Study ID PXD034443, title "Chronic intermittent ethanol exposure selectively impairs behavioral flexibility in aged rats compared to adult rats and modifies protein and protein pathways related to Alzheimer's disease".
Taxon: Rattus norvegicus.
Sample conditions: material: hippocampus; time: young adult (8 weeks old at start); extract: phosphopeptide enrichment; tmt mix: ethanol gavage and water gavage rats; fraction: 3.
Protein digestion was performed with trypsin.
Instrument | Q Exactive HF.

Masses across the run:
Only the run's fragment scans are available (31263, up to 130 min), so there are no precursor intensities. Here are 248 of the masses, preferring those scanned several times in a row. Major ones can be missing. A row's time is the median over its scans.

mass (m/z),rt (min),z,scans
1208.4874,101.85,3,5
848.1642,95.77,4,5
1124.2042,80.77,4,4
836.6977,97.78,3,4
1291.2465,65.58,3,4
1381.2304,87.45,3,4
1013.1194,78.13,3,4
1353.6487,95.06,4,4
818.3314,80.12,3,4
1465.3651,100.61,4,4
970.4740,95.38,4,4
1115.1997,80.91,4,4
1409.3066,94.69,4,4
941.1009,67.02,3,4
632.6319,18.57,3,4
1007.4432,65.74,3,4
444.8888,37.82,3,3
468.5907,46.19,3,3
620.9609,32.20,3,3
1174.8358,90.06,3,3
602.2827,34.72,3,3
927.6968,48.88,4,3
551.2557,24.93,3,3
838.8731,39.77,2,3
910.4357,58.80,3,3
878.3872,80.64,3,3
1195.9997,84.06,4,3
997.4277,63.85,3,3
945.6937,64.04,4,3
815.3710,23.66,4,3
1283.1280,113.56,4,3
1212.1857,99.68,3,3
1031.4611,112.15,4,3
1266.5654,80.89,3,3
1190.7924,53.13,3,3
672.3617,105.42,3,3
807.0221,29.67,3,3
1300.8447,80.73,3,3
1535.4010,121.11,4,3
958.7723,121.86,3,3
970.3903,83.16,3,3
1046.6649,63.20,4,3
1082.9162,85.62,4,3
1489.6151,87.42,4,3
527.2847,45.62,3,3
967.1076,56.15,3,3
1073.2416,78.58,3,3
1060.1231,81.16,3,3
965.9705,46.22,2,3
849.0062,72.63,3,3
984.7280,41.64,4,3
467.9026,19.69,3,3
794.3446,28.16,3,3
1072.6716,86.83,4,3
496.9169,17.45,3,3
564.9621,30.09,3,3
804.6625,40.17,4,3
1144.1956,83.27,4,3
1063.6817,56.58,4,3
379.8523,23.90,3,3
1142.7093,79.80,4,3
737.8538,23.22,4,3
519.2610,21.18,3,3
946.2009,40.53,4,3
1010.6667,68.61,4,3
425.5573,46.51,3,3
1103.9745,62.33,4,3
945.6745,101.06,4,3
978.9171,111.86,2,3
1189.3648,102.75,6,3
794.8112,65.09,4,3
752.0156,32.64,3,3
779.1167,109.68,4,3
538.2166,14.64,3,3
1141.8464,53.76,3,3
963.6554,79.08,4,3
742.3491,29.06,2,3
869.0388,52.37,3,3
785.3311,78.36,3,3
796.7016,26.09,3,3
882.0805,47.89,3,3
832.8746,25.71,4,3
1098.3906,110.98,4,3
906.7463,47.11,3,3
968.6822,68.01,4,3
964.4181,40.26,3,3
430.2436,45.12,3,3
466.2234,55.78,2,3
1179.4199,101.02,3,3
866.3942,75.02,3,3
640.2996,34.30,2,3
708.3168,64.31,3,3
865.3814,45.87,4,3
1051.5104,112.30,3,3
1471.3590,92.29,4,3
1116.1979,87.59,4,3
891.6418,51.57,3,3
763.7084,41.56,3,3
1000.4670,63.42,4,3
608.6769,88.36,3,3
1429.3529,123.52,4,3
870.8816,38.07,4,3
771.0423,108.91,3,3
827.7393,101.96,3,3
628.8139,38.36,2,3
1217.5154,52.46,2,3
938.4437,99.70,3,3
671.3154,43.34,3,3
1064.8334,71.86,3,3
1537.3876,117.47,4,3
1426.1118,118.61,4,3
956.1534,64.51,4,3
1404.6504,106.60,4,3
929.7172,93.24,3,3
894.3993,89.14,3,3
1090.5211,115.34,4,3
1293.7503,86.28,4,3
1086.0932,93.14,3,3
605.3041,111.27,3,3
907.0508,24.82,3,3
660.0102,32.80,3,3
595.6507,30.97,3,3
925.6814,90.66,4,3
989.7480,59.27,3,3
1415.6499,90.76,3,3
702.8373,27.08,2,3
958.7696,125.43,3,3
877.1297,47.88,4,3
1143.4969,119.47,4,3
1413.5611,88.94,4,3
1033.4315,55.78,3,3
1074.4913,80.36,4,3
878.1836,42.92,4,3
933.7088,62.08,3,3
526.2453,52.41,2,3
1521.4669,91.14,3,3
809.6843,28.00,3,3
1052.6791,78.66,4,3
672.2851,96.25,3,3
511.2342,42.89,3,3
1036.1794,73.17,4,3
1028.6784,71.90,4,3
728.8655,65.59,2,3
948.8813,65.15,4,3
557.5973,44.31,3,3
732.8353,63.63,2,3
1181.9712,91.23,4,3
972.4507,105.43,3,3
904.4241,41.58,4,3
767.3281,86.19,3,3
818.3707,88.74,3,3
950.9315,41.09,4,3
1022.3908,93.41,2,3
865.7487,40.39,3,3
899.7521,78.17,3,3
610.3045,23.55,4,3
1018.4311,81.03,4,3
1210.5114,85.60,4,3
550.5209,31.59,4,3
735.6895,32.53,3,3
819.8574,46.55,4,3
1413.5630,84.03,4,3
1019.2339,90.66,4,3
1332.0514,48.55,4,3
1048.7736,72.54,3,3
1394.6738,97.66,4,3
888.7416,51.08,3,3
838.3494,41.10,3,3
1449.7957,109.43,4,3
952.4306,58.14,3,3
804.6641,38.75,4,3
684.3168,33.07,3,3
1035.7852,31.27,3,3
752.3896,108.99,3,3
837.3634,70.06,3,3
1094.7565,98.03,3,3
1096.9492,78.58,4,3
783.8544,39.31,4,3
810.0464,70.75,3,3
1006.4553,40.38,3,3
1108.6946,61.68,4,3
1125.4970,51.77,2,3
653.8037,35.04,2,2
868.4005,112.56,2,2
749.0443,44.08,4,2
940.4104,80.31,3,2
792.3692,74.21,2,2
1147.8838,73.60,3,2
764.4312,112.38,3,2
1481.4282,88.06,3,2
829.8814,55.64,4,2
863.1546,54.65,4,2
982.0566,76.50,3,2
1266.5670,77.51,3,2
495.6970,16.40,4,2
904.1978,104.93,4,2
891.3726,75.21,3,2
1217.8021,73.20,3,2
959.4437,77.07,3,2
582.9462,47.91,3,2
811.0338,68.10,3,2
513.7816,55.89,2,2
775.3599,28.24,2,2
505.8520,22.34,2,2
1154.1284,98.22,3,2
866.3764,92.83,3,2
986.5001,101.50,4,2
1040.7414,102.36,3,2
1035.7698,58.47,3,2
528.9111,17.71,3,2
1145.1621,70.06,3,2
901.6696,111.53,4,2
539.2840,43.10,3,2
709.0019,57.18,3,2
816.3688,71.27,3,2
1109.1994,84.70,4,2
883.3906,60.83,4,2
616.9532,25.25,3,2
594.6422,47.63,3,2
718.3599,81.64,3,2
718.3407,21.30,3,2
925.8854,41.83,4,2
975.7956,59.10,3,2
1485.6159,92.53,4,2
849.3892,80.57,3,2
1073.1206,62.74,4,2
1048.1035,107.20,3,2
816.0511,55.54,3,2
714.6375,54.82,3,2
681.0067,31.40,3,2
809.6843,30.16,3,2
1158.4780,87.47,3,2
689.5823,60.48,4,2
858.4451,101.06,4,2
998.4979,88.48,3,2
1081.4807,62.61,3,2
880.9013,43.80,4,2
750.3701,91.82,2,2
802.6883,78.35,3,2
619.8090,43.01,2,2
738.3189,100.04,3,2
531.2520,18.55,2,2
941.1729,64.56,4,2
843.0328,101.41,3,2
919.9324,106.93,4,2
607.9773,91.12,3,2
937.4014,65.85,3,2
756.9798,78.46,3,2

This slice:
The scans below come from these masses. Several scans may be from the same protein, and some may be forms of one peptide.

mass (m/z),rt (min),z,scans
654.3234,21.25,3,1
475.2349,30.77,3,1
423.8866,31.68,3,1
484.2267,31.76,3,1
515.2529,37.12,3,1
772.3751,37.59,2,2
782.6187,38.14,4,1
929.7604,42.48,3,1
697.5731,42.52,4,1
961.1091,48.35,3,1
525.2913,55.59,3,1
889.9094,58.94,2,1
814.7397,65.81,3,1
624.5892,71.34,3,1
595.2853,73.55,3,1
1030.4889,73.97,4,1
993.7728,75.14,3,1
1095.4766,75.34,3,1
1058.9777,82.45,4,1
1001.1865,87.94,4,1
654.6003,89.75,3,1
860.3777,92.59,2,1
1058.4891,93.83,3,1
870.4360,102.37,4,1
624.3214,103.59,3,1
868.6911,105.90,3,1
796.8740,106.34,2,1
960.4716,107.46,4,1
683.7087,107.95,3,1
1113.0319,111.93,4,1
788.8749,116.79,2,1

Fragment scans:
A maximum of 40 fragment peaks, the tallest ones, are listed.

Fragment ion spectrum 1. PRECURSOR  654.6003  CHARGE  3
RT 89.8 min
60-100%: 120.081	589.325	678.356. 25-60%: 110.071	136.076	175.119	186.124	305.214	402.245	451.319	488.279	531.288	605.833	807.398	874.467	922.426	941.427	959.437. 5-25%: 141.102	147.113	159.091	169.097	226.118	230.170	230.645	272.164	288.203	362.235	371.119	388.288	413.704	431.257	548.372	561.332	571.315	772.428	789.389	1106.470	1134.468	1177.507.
Peptide: [TMTpro]-GS[Phospho]GTAS[Phospho]DDEFENLR
Certainty: 95%
Not ruled out: none in contention
Ions assigned:
mz,ion
175.119,y1
288.203,y2
402.245,y3
531.288,y4
678.356,y5
807.398,y6
922.426,y7
362.235,b1
789.389,y6-H2O
1106.470,y9-H3PO4
1177.507,y10-H3PO4
431.257,b2-H3PO4
488.279,b3-H3PO4
589.325,b4-H3PO4
120.081,imm F
305.214,whole tag

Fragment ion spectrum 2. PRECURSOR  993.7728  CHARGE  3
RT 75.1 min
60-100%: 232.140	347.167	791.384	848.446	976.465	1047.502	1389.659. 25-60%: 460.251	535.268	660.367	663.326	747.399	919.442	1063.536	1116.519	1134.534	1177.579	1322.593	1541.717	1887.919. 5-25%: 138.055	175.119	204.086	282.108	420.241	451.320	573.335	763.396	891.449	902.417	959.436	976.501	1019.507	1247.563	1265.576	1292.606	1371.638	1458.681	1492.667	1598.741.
Peptide: [TMTpro]-DDQQQGASMGTS[Phospho]PDNSQTSSLIDGR
Certainty: 95%
Not ruled out: none in contention
Ions assigned:
mz,ion
175.119,y1
232.140,y2
347.167,y3
460.251,y4
573.335,y5
660.367,y6
747.399,y7
848.446,y8
976.501,y9
1063.536,y10
1177.579,y11
1292.606,y12
1389.659,y13
420.241,b1
535.268,b2
663.326,b3
791.384,b4
919.442,b5
976.465,b6
1047.502,b7
1134.534,b8
1265.576,b9
1322.593,b10
1371.638,y13-H2O
1458.681,y14-H3PO4
902.417,b5-NH3
959.436,b6-NH3
1116.519,b8-H2O
1247.563,b9-H2O
1492.667,b12-H3PO4
891.449,a5
1019.507,a7

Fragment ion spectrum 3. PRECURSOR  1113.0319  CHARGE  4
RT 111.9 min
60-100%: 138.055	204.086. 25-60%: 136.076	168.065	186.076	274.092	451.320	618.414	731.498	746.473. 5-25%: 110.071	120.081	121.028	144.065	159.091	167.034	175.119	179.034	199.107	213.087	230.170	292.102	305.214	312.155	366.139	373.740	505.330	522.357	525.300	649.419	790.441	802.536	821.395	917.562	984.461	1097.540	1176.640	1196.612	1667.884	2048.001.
Peptide: [TMTpro]-SLLLADSN[Deamidated]GY[Phospho]T[Phospho]NLPDVVQPSHSPTENSQGQSPPTK[TMTpro] selected as M+1
Certainty: 40%
Not ruled out: [TMTpro]-SLLLADSNGYTNLPDVVQPSHS[Phospho]PTENSQGQS[Phospho]PPTK[TMTpro] selected as M+2, 10%; [TMTpro]-SLLLADS[Phospho]NGYTNLPDVVQPSHSPTENSQGQS[Phospho]PPTK[TMTpro] selected as M+2, 10%; something else, 40%
Ions assigned for the first candidate:
mz,ion
451.320,y1
649.419,y3
746.473,y4
373.740,y4(2+)
505.330,b2
618.414,b3
731.498,b4
802.536,b5
917.562,b6
1176.640,b9
1097.540,y18-NH3(2+)
1196.612,y20-NH3(2+)
312.155,int(PDV)
110.071,imm H
136.076,imm Y
305.214,whole tag

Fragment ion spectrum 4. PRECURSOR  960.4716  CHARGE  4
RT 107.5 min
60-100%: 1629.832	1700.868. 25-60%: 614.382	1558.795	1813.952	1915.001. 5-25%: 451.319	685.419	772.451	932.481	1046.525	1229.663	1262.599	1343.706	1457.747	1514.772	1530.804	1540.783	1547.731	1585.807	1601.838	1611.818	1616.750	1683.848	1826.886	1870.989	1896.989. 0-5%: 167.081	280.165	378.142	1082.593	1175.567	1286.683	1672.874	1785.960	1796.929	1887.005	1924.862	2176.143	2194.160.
Peptide: [TMTpro]-RPEFFTFGGNTAALTPLS[Phospho]PSTSENC[Carbamidomethyl]SAYK[TMTpro]
Certainty: 98%
Not ruled out: none in contention
Ions assigned:
mz,ion
451.319,y1
614.382,y2
685.419,y3
772.451,y4
932.481,y5
1046.525,y6
1175.567,y7
1262.599,y8
1547.731,y11
1924.862,y14
1082.593,b6
1229.663,b7
1286.683,b8
1343.706,b9
1457.747,b10
1558.795,b11
1629.832,b12
1700.868,b13
1813.952,b14
1915.001,b15
1616.750,y12-H3PO4
1826.886,y14-H3PO4
1540.783,b11-H2O
1611.818,b12-H2O
1683.848,b13-NH3
1796.929,b14-NH3
1896.989,b15-H2O
2194.160,b18-H3PO4
1530.804,a11
1601.838,a12
1672.874,a13
1785.960,a14
1887.005,a15
378.142,int(PLS[Phospho])

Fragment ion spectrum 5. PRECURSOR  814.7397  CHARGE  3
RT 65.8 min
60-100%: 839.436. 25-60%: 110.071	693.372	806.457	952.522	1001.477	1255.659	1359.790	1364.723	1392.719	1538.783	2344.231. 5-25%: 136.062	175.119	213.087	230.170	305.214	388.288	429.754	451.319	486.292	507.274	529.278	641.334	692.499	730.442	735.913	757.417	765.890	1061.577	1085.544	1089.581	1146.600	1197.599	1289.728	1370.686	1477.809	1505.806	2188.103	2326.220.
Peptide: [TMTpro]-SDSVLPASHGHLPQAGS[Phospho]LER
Certainty: 99%
Not ruled out: none in contention
Ions assigned:
mz,ion
175.119,y1
507.274,b2
693.372,b4
806.457,b5
1061.577,b8
1255.659,b10
1392.719,b11
1505.806,b12
839.436,y8-H3PO4
952.522,y9-H3PO4
1089.581,y10-H3PO4
1146.600,y11-H3PO4
1370.686,y13-H3PO4
1538.783,y15-H3PO4
1364.723,a11
1477.809,a12
110.071,imm H
305.214,whole tag

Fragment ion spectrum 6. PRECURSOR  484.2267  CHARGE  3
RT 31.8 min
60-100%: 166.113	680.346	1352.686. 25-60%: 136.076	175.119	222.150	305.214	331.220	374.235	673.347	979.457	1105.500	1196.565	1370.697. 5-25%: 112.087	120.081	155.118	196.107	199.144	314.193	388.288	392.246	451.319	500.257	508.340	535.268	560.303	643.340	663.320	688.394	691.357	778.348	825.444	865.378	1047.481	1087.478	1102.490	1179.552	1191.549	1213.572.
Peptide: [TMTpro]-S[Phospho]PSDYADRR
Certainty: 90%
Not ruled out: [TMTpro]-SPS[Phospho]DYADRR, 5%
Ions assigned for the first candidate:
mz,ion
175.119,y1
331.220,y2
166.113,y2(2+)
680.346,y5
979.457,y8
314.193,y2-NH3
500.257,y4-NH3
663.320,y5-NH3
778.348,y6-NH3
865.378,y7-NH3
673.347,b4-H3PO4
112.087,imm R-NH3
136.076,imm Y
305.214,whole tag

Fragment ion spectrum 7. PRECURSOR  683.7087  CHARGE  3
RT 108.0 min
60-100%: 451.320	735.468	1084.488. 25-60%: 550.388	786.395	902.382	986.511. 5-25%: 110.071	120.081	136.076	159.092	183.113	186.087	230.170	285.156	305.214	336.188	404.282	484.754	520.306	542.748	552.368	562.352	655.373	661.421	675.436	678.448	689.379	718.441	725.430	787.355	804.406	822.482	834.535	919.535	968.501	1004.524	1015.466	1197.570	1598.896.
Peptide: [TMTpro]-SS[Phospho]LDDLSIVGQVK[TMTpro]
Certainty: 65%
Not ruled out: [TMTpro]-S[Phospho]SLDDLSIVGQVK[TMTpro], 30%
Ions assigned for the first candidate:
mz,ion
451.320,y1
550.388,y2
678.448,y3
735.468,y4
834.535,y5
787.355,b4
902.382,b5
1015.466,b6
661.421,y3-NH3
718.441,y4-NH3
689.379,b4-H3PO4
804.406,b5-H3PO4
1004.524,b7-H3PO4
1084.488,b7-H2O
1197.570,b8-H2O
186.087,int(GQ)
285.156,int(VGQ)
305.214,whole tag

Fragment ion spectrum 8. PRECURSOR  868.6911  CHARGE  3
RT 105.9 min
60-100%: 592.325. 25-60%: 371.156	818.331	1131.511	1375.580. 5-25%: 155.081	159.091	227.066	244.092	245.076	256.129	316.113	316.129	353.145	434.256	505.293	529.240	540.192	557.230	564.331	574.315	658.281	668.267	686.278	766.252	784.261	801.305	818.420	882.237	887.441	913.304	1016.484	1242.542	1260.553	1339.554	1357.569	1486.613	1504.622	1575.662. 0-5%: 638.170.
Peptide: [TMTpro]-EASPES[Phospho]EDEDEALPGTDWEN
Certainty: 98%
Not ruled out: none in contention
Ions assigned:
mz,ion
818.331,y7
434.256,b1
505.293,b2
592.325,b3
818.420,b5
244.092,y2-H2O
245.076,y2-NH3
801.305,y7-NH3
574.315,b3-H2O
887.441,b6-H3PO4
1016.484,b7-H3PO4
1260.553,b9-H3PO4
1504.622,b11-H3PO4
1575.662,b12-H3PO4
564.331,a3
155.081,int(PG)
256.129,int(ASP)
316.113,int(DEA)
316.129,int(WE)
371.156,int(PGTD)
557.230,int(PGTDW)
638.170,int(PES[Phospho]ED)
686.278,int(PGTDWE)
159.091,imm W

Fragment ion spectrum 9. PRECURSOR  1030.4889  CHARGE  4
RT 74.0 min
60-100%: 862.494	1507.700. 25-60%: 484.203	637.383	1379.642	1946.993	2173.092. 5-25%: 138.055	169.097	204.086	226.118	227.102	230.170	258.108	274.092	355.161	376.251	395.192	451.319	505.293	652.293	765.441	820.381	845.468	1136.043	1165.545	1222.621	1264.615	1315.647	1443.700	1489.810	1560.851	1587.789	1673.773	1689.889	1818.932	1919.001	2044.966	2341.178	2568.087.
Peptide: [TMTpro]-REESPM[Oxidation]DVDQPS[Phospho]PSAQDTQSIVVSDGTPQGEK[TMTpro]
Certainty: 70%
Not ruled out: [TMTpro]-REESPM[Oxidation]DVDQPSPS[Phospho]AQDTQSIVVSDGTPQGEK[TMTpro], 5%; [TMTpro]-REESPM[Oxidation]DVDQPSPSAQDTQS[Phospho]IVVSDGTPQGEK[TMTpro], 5%; something else, 20%
Ions assigned for the first candidate:
mz,ion
451.319,y1
637.383,y3
765.441,y4
862.494,y5
1222.621,y9
1165.545,b7
1264.615,b8
1379.642,b9
1507.700,b10
845.468,y5-NH3
1946.993,y16-H2O
1315.647,b9-CH4SO
1673.773,b12-H3PO4
2568.087,b20-H2O
1443.700,b24-H3PO4(2+)
226.118,int(QP)

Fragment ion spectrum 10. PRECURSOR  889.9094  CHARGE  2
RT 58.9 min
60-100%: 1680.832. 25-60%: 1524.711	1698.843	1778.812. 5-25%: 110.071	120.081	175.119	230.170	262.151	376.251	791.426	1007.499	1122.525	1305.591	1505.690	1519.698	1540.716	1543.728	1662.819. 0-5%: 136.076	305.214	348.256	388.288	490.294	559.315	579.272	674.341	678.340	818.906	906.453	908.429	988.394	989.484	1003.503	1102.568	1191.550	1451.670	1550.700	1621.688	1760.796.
Peptide: [TMTpro]-ANS[Phospho]DTDLVTSESR
Certainty: 99%
Not ruled out: none in contention
Ions assigned:
mz,ion
175.119,y1
262.151,y2
579.272,y5
678.340,y6
791.426,y7
906.453,y8
1007.499,y9
1122.525,y10
376.251,b1
490.294,b2
988.394,b6
989.484,y9-H2O
1191.550,y11-H3PO4
1305.591,y12-H3PO4
559.315,b3-H3PO4
674.341,b4-H3PO4
1003.503,b7-H3PO4
1102.568,b8-H3PO4
348.256,a1
1778.812,p
305.214,whole tag

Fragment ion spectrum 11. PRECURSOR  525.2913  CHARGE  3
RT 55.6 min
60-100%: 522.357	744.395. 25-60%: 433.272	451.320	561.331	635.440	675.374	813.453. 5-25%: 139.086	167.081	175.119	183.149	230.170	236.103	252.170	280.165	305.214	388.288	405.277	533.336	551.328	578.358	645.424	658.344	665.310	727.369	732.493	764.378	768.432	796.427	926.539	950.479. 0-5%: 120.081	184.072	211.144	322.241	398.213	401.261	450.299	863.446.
Peptide: [TMTpro]-QQNS[Phospho]PLAK[TMTpro]
Certainty: 99%
Not ruled out: none in contention
Ions assigned:
mz,ion
451.320,y1
522.357,y2
635.440,y3
732.493,y4
433.272,b1
561.331,b2
675.374,b3
401.261,y5-H3PO4(2+)
658.344,b3-NH3
744.395,b4-H3PO4
405.277,a1
533.336,a2
183.149,int(PL-CO)
211.144,int(PL)
305.214,whole tag

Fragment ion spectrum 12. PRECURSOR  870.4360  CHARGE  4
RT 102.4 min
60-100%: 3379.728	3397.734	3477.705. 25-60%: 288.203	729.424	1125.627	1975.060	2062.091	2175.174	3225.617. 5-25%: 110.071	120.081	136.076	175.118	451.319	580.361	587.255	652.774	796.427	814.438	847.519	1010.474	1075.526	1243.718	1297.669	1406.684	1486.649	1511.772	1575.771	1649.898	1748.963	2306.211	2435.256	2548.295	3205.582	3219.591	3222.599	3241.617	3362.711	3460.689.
Peptide: [TMTpro]-RGS[Phospho]MNNEMLSPEVGPVRDPLADGVEVLGR
Certainty: 90%
Not ruled out: none in contention
Ions assigned:
mz,ion
175.118,y1
729.424,y7
1125.627,y11
1649.898,y16
1748.963,y17
1975.060,y19
2062.091,y20
2175.174,y21
2306.211,y22
2435.256,y23
587.255,b7(2+)
652.774,b8(2+)
1075.526,b7-H3PO4
1406.684,b10-H3PO4
1486.649,b10-H2O

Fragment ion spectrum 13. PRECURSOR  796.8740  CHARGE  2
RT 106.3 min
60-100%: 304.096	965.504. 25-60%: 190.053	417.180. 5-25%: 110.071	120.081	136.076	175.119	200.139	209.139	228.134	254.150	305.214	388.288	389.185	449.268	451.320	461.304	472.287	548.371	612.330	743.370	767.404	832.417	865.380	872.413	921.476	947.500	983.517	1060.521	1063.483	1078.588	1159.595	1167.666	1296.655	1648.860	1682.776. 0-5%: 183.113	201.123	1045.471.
Peptide: [Acetyl]-M[Oxidation]NLLPTPES[Phospho]PVTR
Certainty: 99%
Not ruled out: none in contention
Ions assigned:
mz,ion
175.119,y1
472.287,y4
865.380,y7
1063.483,y9
190.053,b1
304.096,b2
417.180,b3
767.404,y7-H3PO4
965.504,y9-H3PO4
1045.471,y9-H2O
1078.588,y10-H3PO4
389.185,a3
183.113,int(VT-H2O)
200.139,int(NL-CO)
201.123,int(VT)
228.134,int(NL)

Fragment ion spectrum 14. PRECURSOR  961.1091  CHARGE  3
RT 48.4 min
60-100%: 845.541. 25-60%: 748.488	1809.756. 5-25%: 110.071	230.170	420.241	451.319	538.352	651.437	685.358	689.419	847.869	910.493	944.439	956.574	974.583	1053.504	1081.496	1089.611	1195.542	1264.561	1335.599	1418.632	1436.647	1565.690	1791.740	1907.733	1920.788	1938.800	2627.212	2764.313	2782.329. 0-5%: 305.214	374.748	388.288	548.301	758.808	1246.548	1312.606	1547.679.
Peptide: [TMTpro]-DGAHSGDHNS[Phospho]ATEEDEPPISK[TMTpro]
Certainty: 75%
Not ruled out: [TMTpro]-DGAHSGDHNSAT[Phospho]EEDEPPISK[TMTpro], 20%
Ions assigned for the first candidate:
mz,ion
451.319,y1
538.352,y2
651.437,y3
748.488,y4
374.748,y4(2+)
845.541,y5
974.583,y6
1089.611,y7
420.241,b1
548.301,b3
685.358,b4
944.439,b7
1081.496,b8
1195.542,b9
1907.733,b15
956.574,y6-H2O
1264.561,b10-H3PO4
1335.599,b11-H3PO4
1436.647,b12-H3PO4
758.808,b12-H2O(2+)
1565.690,b13-H3PO4
847.869,b14-H3PO4(2+)
1809.756,b15-H3PO4
1938.800,b16-H3PO4
1053.504,a8
110.071,imm H
305.214,whole tag

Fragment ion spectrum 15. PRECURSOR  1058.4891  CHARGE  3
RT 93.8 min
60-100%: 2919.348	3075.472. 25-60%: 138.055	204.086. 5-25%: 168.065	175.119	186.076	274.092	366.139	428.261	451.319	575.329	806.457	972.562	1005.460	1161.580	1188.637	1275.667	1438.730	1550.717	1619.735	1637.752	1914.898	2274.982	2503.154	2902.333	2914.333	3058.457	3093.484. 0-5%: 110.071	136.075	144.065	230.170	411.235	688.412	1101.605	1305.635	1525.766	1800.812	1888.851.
Peptide: [TMTpro]-QASRES[Phospho]TDGSMNSYSSEGNLIFPGVR
Certainty: 45%
Not ruled out: [TMTpro]-QAS[Phospho]RESTDGSMNSYSSEGNLIFPGVR, 35%; [TMTpro]-QASREST[Phospho]DGSMNSYSSEGNLIFPGVR, 15%
Ions assigned for the first candidate:
mz,ion
175.119,y1
428.261,y4
575.329,y5
688.412,y6
972.562,y9
1101.605,y10
1188.637,y11
1275.667,y12
1438.730,y13
1525.766,y14
1914.898,y18
411.235,y4-NH3
1161.580,b8-H3PO4
1305.635,b10-H3PO4
1550.717,b12-H3PO4
1637.752,b13-H3PO4
1800.812,b14-H3PO4
2274.982,b19-H3PO4
136.075,imm Y

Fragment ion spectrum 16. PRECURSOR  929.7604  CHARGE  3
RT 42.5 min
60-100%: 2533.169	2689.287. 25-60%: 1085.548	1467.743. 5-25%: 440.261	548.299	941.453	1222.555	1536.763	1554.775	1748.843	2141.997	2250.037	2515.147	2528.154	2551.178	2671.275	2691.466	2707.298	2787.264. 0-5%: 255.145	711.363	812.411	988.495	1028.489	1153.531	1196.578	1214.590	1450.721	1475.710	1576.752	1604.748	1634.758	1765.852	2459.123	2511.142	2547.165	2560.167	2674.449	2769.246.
Peptide: [TMTpro]-GADYTEPDS[Phospho]PREPPGGAHEPAPR
Certainty: 99%
Not ruled out: none in contention
Ions assigned:
mz,ion
440.261,y4
988.495,y10
1085.548,y11
1214.590,y12
1467.743,y14
548.299,b3
711.363,b4
812.411,b5
941.453,b6
1153.531,b8
255.145,y2-NH3
1196.578,y12-H2O
1450.721,y14-NH3
1536.763,y15-H3PO4
1748.843,y17-H3PO4
2141.997,y20-H3PO4
1222.555,b9-H3PO4
1475.710,b11-H3PO4
1604.748,b12-H3PO4
2250.037,b19-H3PO4
2787.264,p

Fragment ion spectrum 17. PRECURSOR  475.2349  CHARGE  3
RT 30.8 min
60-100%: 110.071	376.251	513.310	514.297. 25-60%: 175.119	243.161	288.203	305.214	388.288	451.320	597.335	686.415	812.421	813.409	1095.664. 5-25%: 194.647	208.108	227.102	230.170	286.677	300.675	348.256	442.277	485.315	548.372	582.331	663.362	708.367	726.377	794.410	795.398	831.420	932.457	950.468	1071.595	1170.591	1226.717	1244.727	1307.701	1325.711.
Peptide: [TMTpro]-AHSET[Phospho]PEIR
Certainty: 99%
Not ruled out: none in contention
Ions assigned:
mz,ion
175.119,y1
288.203,y2
514.297,y4
376.251,b1
513.310,b2
300.675,b3(2+)
597.335,y5-H3PO4
726.377,y6-H3PO4
813.409,y7-H3PO4
950.468,y8-H3PO4
582.331,b3-H2O
812.421,b5-H3PO4
348.256,a1
485.315,a2
227.102,int(PE)
110.071,imm H
305.214,whole tag

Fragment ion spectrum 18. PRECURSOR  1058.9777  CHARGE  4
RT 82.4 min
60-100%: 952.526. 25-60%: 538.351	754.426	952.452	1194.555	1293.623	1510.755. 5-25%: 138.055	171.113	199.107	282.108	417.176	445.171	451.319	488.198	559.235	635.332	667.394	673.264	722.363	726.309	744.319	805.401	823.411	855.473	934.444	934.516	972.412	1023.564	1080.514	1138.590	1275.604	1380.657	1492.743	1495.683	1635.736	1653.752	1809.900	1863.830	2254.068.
Peptide: [TMTpro]-TNDSTEQNVSDGTPMPDS[Phospho]YPTTPSSTDAPTSESK[TMTpro]
Certainty: 60%
Not ruled out: [TMTpro]-TNDSTEQNVSDGT[Phospho]PMPDSYPTTPSSTDAPTSESK[TMTpro], 15%; [TMTpro]-TNDSTEQNVSDGTPMPDSYPTT[Phospho]PSSTDAPTSESK[TMTpro], 10%
Ions assigned for the first candidate:
mz,ion
451.319,y1
538.351,y2
667.394,y3
754.426,y4
855.473,y5
952.526,y6
1023.564,y7
1138.590,y8
1510.755,y12
1809.900,y15
635.332,b3
722.363,b4
823.411,b5
952.452,b6
1080.514,b7
1194.555,b8
1293.623,b9
1380.657,b10
1495.683,b11
1653.752,b13
934.516,y6-H2O
1492.743,y12-H2O
2254.068,y19-H3PO4
805.401,b5-H2O
934.444,b6-H2O
1275.604,b9-H2O
1635.736,b13-H2O
1863.830,b15-H2O
171.113,int(TP-CO)
199.107,int(TP)
488.198,int(PSSTD)
559.235,int(PSSTDA)

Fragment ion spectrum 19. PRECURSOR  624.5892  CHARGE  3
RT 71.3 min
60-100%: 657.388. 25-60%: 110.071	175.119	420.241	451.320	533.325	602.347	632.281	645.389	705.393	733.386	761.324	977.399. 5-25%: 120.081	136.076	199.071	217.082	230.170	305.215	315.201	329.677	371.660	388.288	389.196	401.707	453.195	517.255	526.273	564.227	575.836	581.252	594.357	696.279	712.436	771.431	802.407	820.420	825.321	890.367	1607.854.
Peptide: [TMTpro]-DLS[Phospho]MSEEDQMM[Oxidation]R
Certainty: 50%
Not ruled out: [TMTpro]-DLS[Phospho]MSEEDQM[Oxidation]MR, 40%
Ions assigned for the first candidate:
mz,ion
175.119,y1
453.195,y3
581.252,y4
696.279,y5
825.321,y6
420.241,b1
533.325,b2
389.196,y3-CH4SO
517.255,y4-CH4SO
564.227,y4-NH3
632.281,y5-CH4SO
761.324,y6-CH4SO
890.367,y7-CH4SO
977.399,y8-CH4SO
602.347,b3-H3PO4
733.386,b4-H3PO4
820.420,b5-H3PO4
305.215,whole tag

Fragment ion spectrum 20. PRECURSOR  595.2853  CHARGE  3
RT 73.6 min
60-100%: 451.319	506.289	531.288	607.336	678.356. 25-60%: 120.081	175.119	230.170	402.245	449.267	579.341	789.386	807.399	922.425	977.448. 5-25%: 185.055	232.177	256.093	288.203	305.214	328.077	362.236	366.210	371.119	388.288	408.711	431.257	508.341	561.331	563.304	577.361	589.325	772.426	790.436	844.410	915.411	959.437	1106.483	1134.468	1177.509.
Relative to scan 1, this peptide measures about 177.94 Da lighter. The peaks in common include scan 1's b1, y1, y2, y3, y4, y5, y6 and y7.
Peptide: [TMTpro]-GSGTAS[Dehydrated]DDEFENLR
Certainty: 80%
Not ruled out: [TMTpro]-GSGTASD[Dehydrated]DEFENLR, 10%; something else, 10%
Ions assigned for the first candidate:
mz,ion
175.119,y1
288.203,y2
402.245,y3
531.288,y4
678.356,y5
807.399,y6
922.425,y7
1177.509,y10
362.236,b1
449.267,b2
506.289,b3
607.336,b4
977.448,b8
1106.483,b9
789.386,y6-H2O
431.257,b2-H2O
589.325,b4-H2O
844.410,b7-H2O
959.437,b8-H2O
579.341,a4
185.055,int(S[Dehydrated]D)
256.093,int(AS[Dehydrated]D)
371.119,int(AS[Dehydrated]DD)
120.081,imm F
305.214,whole tag

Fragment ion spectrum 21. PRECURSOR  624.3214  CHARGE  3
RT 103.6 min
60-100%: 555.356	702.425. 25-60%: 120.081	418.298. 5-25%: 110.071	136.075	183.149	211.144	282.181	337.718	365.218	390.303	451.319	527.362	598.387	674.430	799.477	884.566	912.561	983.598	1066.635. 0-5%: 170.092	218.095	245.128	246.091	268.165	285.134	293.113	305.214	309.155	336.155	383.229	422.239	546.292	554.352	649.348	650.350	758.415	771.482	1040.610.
Peptide: NMFPPNLVEAC[Carbamidomethyl]FK[TMTpro]
Certainty: 55%
Not ruled out: something else, 45%
Ions assigned:
mz,ion
451.319,y1
598.387,y2
758.415,y3
246.091,b2
218.095,a2
120.081,imm F
305.214,whole tag

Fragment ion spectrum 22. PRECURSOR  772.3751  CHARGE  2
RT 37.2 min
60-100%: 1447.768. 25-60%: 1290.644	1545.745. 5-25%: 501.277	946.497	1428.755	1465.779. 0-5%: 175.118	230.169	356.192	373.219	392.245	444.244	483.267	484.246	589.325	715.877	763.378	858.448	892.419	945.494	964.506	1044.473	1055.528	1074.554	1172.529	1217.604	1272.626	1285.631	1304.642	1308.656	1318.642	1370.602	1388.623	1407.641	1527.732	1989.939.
Peptide: [TMTpro]-SQS[Phospho]LQDQPTR
Certainty: 80%
Not ruled out: [TMTpro]-S[Phospho]QSLQDQPTR, 10%
Ions assigned for the first candidate:
mz,ion
175.118,y1
373.219,y3
501.277,y4
392.245,b1
356.192,y3-NH3
483.267,y4-H2O
484.246,y4-NH3
589.325,b3-H3PO4
945.494,b6-H3PO4
763.378,p-H2O(2+)

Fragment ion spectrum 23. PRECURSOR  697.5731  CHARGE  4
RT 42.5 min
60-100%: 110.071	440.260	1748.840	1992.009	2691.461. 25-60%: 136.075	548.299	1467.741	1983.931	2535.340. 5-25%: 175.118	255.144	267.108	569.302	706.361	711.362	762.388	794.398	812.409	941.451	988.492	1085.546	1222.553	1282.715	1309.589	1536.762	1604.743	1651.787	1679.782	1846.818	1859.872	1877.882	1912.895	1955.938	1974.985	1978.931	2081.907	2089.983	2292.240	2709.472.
The same neutral mass as scan 16, in a different charge state and at about the same time. Shared peaks include scan 16's b3, b4, b5, b6, y4, y10, y11 and y14.
Peptide: [TMTpro]-GADYTEPDS[Phospho]PREPPGGAHEPAPR
Certainty: 99%
Not ruled out: none in contention
Ions assigned:
mz,ion
175.118,y1
440.260,y4
569.302,y5
706.361,y6
988.492,y10
1085.546,y11
1467.741,y14
1846.818,y17
548.299,b3
711.362,b4
812.409,b5
941.451,b6
2081.907,b17
255.144,y2-NH3
1536.762,y15-H3PO4
1651.787,y16-H3PO4
1748.840,y17-H3PO4
1877.882,y18-H3PO4
1978.931,y19-H3PO4
794.398,b5-H2O
1222.553,b9-H3PO4
1604.743,b12-H3PO4
1912.895,b16-H3PO4
1983.931,b17-H3PO4
267.108,int(HE)
110.071,imm H
136.075,imm Y

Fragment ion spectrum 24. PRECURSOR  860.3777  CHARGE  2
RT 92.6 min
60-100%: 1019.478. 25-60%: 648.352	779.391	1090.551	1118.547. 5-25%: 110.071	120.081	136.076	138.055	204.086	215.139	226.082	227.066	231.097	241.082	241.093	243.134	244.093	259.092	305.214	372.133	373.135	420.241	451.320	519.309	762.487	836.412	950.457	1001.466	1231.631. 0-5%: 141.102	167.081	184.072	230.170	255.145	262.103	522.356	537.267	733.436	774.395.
Peptide: [TMTpro]-DVEMGNS[Phospho]VIEEN
Certainty: 99%
Not ruled out: none in contention
Ions assigned:
mz,ion
262.103,y2
420.241,b1
519.309,b2
648.352,b3
779.391,b4
836.412,b5
950.457,b6
244.093,y2-H2O
373.135,y3-H2O
1019.478,b7-H3PO4
1118.547,b8-H3PO4
1231.631,b9-H3PO4
215.139,int(IE-CO)
231.097,int(EE-CO)
241.082,int(EE-H2O)
243.134,int(IE)
259.092,int(EE)
305.214,whole tag

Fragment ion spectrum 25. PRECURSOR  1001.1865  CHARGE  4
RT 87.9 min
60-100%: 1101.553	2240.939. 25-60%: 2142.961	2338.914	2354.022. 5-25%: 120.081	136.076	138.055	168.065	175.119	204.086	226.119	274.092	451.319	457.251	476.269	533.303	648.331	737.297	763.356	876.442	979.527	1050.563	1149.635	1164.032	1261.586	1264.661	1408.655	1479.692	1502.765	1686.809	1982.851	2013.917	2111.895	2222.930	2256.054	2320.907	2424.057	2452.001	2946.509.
Peptide: [TMTpro]-ALHSEHAVDTHS[Phospho]DS[Phospho]EEELAAFC[Carbamidomethyl]PQLDDSTVAR
Certainty: 90%
Not ruled out: [TMTpro]-ALHSEHAVDT[Phospho]HSDS[Phospho]EEELAAFC[Carbamidomethyl]PQLDDSTVAR, 5%
Ions assigned for the first candidate:
mz,ion
175.119,y1
533.303,y5
648.331,y6
763.356,y7
876.442,y8
1101.553,y10
1261.586,y11
1408.655,y12
1479.692,y13
979.527,b6
1050.563,b7
1149.635,b8
1264.661,b9
1502.765,b11
737.297,b16(3+)
2338.914,b17
2452.001,b18
1686.809,b13-H3PO4
1982.851,b15-H3PO4
2111.895,b16-H3PO4
2240.939,b17-H3PO4
2320.907,b17-H2O
2354.022,b18-H3PO4
226.119,int(PQ)
120.081,imm F

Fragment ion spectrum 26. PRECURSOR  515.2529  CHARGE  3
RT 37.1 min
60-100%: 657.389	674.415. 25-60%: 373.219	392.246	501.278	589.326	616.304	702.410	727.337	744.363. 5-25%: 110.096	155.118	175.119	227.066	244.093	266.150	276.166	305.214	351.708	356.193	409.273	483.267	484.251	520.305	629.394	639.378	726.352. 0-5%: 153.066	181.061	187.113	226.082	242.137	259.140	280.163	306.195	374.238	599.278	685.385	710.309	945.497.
Peptide: [TMTpro]-SQS[Phospho]LQDQPTR
Certainty: 99%
Not ruled out: none in contention
Ions assigned:
mz,ion
175.119,y1
276.166,y2
373.219,y3
187.113,y3(2+)
501.278,y4
616.304,y5
744.363,y6
392.246,b1
520.305,b2
259.140,y2-NH3
356.193,y3-NH3
483.267,y4-H2O
484.251,y4-NH3
242.137,y4-H2O(2+)
599.278,y5-NH3
726.352,y6-H2O
727.337,y6-NH3
589.326,b3-H3PO4
702.410,b4-H3PO4
945.497,b6-H3PO4
244.093,int(QD)
305.214,whole tag

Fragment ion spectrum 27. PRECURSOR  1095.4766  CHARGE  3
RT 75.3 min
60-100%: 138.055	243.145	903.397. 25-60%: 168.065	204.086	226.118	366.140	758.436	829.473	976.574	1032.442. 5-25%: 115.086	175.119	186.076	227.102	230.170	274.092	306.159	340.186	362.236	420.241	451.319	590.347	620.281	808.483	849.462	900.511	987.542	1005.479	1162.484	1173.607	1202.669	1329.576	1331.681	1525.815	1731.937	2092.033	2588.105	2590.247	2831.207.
Peptide: [TMTpro]-DLGPAAASGESAGGGGGGS[Phospho]DPAEEPGEAQDMR
Certainty: 80%
Not ruled out: [TMTpro]-DLGPAAASGES[Phospho]AGGGGGGSDPAEEPGEAQDMR, 10%
Ions assigned for the first candidate:
mz,ion
175.119,y1
306.159,y2
620.281,y5
903.397,y8
1032.442,y9
1329.576,y12
420.241,b1
590.347,b3
758.436,b5
829.473,b6
900.511,b7
987.542,b8
1173.607,b10
1331.681,b12
226.118,int(GPA)

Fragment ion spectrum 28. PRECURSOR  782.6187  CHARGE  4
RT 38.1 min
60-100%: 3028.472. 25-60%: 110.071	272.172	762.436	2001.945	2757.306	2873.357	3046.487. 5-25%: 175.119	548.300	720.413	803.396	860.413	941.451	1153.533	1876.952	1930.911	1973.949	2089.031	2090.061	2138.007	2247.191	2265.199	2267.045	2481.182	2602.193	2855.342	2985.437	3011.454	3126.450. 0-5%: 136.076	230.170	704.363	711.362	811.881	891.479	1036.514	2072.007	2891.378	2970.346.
Against scan 23, this peptide measures about 340.18 Da heavier. Shared peaks include scan 23's b3, b4, b6 and y1.
Peptide: [TMTpro]-GADYTEPDSPREPPGGAHEPAPRS[Phospho]PR
Certainty: 90%
Not ruled out: none in contention
Ions assigned:
mz,ion
175.119,y1
272.172,y2
860.413,y7
548.300,b3
711.362,b4
941.451,b6
1153.533,b8
811.881,b12(2+)
1930.911,b16
2001.945,b17
762.436,y7-H3PO4
891.479,y8-H3PO4
704.363,y14-H3PO4(2+)
1876.952,y18-H3PO4
2089.031,y20-H3PO4
2855.342,b25-H3PO4
1973.949,a17
110.071,imm H
136.076,imm Y

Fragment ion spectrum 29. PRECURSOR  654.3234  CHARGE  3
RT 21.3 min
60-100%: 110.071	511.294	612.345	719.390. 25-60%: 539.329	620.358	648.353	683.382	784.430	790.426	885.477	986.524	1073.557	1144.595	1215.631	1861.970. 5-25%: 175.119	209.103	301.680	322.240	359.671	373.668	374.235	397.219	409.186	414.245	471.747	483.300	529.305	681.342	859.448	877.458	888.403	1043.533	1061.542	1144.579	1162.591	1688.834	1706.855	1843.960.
Peptide: [TMTpro]-S[Phospho]HHAASTTTAPTPAAR
Certainty: 99%
Not ruled out: none in contention
Ions assigned:
mz,ion
175.119,y1
414.245,y4
612.345,y6
683.382,y7
784.430,y8
885.477,y9
986.524,y10
1073.557,y11
1144.595,y12
1215.631,y13
373.668,b3(2+)
409.186,b4(2+)
888.403,b5
397.219,y4-NH3
511.294,b2-H3PO4
648.353,b3-H3PO4
719.390,b4-H3PO4
790.426,b5-H3PO4
877.458,b6-H3PO4
209.103,int(HA)
110.071,imm H

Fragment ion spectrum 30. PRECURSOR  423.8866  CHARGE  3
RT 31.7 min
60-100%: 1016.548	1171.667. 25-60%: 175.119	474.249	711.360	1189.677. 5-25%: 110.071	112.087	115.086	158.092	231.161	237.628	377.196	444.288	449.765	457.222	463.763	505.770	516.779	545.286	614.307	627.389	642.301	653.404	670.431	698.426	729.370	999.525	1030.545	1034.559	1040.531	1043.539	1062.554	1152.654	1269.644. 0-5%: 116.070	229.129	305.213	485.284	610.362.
Peptide: [TMTpro]-RPS[Phospho]APMAR
Certainty: 99%
Not ruled out: none in contention
Ions assigned:
mz,ion
175.119,y1
377.196,y3
474.249,y4
237.628,y4(2+)
545.286,y5
231.161,b1(2+)
158.092,y1-NH3
229.129,y2-NH3
457.222,y4-NH3
614.307,y6-H3PO4
711.360,y7-H3PO4
627.389,b3-H3PO4
698.426,b4-H3PO4
463.763,b6-H3PO4(2+)
1269.644,p
112.087,imm R-NH3
305.213,whole tag

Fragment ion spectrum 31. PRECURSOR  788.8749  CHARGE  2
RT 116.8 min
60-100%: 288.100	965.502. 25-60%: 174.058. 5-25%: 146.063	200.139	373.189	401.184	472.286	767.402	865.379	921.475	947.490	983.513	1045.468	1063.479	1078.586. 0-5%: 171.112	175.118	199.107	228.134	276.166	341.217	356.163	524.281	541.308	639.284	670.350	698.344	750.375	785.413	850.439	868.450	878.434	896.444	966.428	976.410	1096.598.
Compared with scan 13, this peptide measures about 16.00 Da lighter. Recurring here: scan 13's y1, y4, y7 and y9. Shifted by that mass: scan 13's b1 to 174.058, b2 to 288.100, b3 to 401.184.
Peptide: [Acetyl]-MNLLPTPES[Phospho]PVTR
Certainty: 99%
Not ruled out: none in contention
Ions assigned:
mz,ion
175.118,y1
276.166,y2
472.286,y4
639.284,y5
865.379,y7
966.428,y8
1063.479,y9
174.058,b1
288.100,b2
401.184,b3
541.308,y5-H3PO4
670.350,y6-H3PO4
767.402,y7-H3PO4
868.450,y8-H3PO4
965.502,y9-H3PO4
1045.468,y9-H2O
1078.586,y10-H3PO4
146.063,a1
373.189,a3
171.112,int(PT-CO)
199.107,int(PT)
200.139,int(NL-CO)
228.134,int(NL)
341.217,int(NLL)

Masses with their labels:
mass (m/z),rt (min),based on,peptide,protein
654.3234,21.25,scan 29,[TMTpro]-S[Phospho]HHAASTTTAPTPAAR,Huwe1
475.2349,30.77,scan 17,[TMTpro]-AHSET[Phospho]PEIR,Mink1
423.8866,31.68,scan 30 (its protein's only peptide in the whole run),[TMTpro]-RPS[Phospho]APMAR,Tpgs1 (rests on one peptide)
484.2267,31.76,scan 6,[TMTpro]-S[Phospho]PSDYADRR (site uncertain),Rims2
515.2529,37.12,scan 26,[TMTpro]-SQS[Phospho]LQDQPTR,Mink1
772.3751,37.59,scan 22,[TMTpro]-SQS[Phospho]LQDQPTR (site uncertain),Mink1
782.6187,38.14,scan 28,[TMTpro]-GADYTEPDSPREPPGGAHEPAPRS[Phospho]PR,Cacna1a
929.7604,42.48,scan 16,[TMTpro]-GADYTEPDS[Phospho]PREPPGGAHEPAPR,Cacna1a
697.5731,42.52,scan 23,[TMTpro]-GADYTEPDS[Phospho]PREPPGGAHEPAPR,Cacna1a
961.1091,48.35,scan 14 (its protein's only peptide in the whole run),[TMTpro]-DGAHSGDHNS[Phospho]ATEEDEPPISK[TMTpro] (site uncertain),Tbc1d9b (rests on one peptide)
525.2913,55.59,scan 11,[TMTpro]-QQNS[Phospho]PLAK[TMTpro],Mink1
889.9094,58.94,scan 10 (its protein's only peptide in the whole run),[TMTpro]-ANS[Phospho]DTDLVTSESR,Hecw2 (rests on one peptide)
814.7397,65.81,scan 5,[TMTpro]-SDSVLPASHGHLPQAGS[Phospho]LER,Mink1
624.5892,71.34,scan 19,[TMTpro]-DLS[Phospho]MSEEDQMM[Oxidation]R (site uncertain),Huwe1
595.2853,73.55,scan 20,[TMTpro]-GSGTAS[Dehydrated]DDEFENLR (site uncertain),Huwe1
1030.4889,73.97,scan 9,[TMTpro]-REESPM[Oxidation]DVDQPS[Phospho]PSAQDTQSIVVSDGTPQGEK[TMTpro] (site uncertain),Huwe1
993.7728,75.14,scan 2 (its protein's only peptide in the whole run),[TMTpro]-DDQQQGASMGTS[Phospho]PDNSQTSSLIDGR,Acsbg1 (rests on one peptide)
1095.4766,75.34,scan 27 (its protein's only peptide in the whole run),[TMTpro]-DLGPAAASGESAGGGGGGS[Phospho]DPAEEPGEAQDMR (site uncertain),Arhgef17 (rests on one peptide)
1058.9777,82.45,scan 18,[TMTpro]-TNDSTEQNVSDGTPMPDS[Phospho]YPTTPSSTDAPTSESK[TMTpro] (site uncertain),Huwe1
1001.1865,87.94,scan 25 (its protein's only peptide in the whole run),[TMTpro]-ALHSEHAVDTHS[Phospho]DS[Phospho]EEELAAFC[Carbamidomethyl]PQLDDSTVAR (site uncertain),Retreg3 (rests on one peptide)
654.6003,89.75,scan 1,[TMTpro]-GS[Phospho]GTAS[Phospho]DDEFENLR,Huwe1
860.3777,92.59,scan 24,[TMTpro]-DVEMGNS[Phospho]VIEEN,Slc1a3
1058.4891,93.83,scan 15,[TMTpro]-QASRES[Phospho]TDGSMNSYSSEGNLIFPGVR (site uncertain),Rims2
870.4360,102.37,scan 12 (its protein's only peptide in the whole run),[TMTpro]-RGS[Phospho]MNNEMLSPEVGPVRDPLADGVEVLGR,Pitpnm1 (rests on one peptide)
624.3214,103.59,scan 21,NMFPPNLVEAC[Carbamidomethyl]FK[TMTpro] (uncertain),"Slc1a3 (or a close relative), if the peptide is right"
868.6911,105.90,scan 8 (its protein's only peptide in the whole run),[TMTpro]-EASPES[Phospho]EDEDEALPGTDWEN,Jmy (rests on one peptide)
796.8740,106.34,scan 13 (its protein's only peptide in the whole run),[Acetyl]-M[Oxidation]NLLPTPES[Phospho]PVTR,Psmc3 (rests on one peptide)
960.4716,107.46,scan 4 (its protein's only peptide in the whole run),[TMTpro]-RPEFFTFGGNTAALTPLS[Phospho]PSTSENC[Carbamidomethyl]SAYK[TMTpro],Trappc8 (rests on one peptide)
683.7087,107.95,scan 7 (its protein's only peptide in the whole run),[TMTpro]-SS[Phospho]LDDLSIVGQVK[TMTpro] (site uncertain),Abhd6 (rests on one peptide)
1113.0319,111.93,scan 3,[TMTpro]-SLLLADSN[Deamidated]GY[Phospho]T[Phospho]NLPDVVQPSHSPTENSQGQSPPTK[TMTpro] selected as M+1 (only a guess),"Mink1, if the peptide is right"
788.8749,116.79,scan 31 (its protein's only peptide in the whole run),[Acetyl]-MNLLPTPES[Phospho]PVTR,Psmc3 (rests on one peptide)

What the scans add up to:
- Scans 1, 9, 18, 19, 20 and 29: 5 peptides of E3 ubiquitin-protein ligase HUWE1 (Huwe1, P51593). These scans cover residues 1160-1175, 1442-1453, 1978-1991, 2803-2836 and 3884-3915 of its 4454 residues.
- Scans 5, 11, 17, 22 and 26: 4 peptides of Misshapen-like kinase 1 (Mink1, F1LP90). These scans cover residues 533-540, 600-609, 749-768 and 1008-1016 of its 1336 residues. Scan 3 may belong here too.
- Scans 6 and 15: 2 peptides of Regulating synaptic membrane exocytosis protein 2 (Rims2, Q9JIS1). These scans cover residues 269-277 and 1347-1372 of its 1555 residues.
- Scans 16, 23 and 28: 2 peptides of Voltage-dependent P/Q-type calcium channel subunit alpha (Cacna1a, A0A0G2JXK1). These scans cover residues 2385-2410 of its 2458 residues.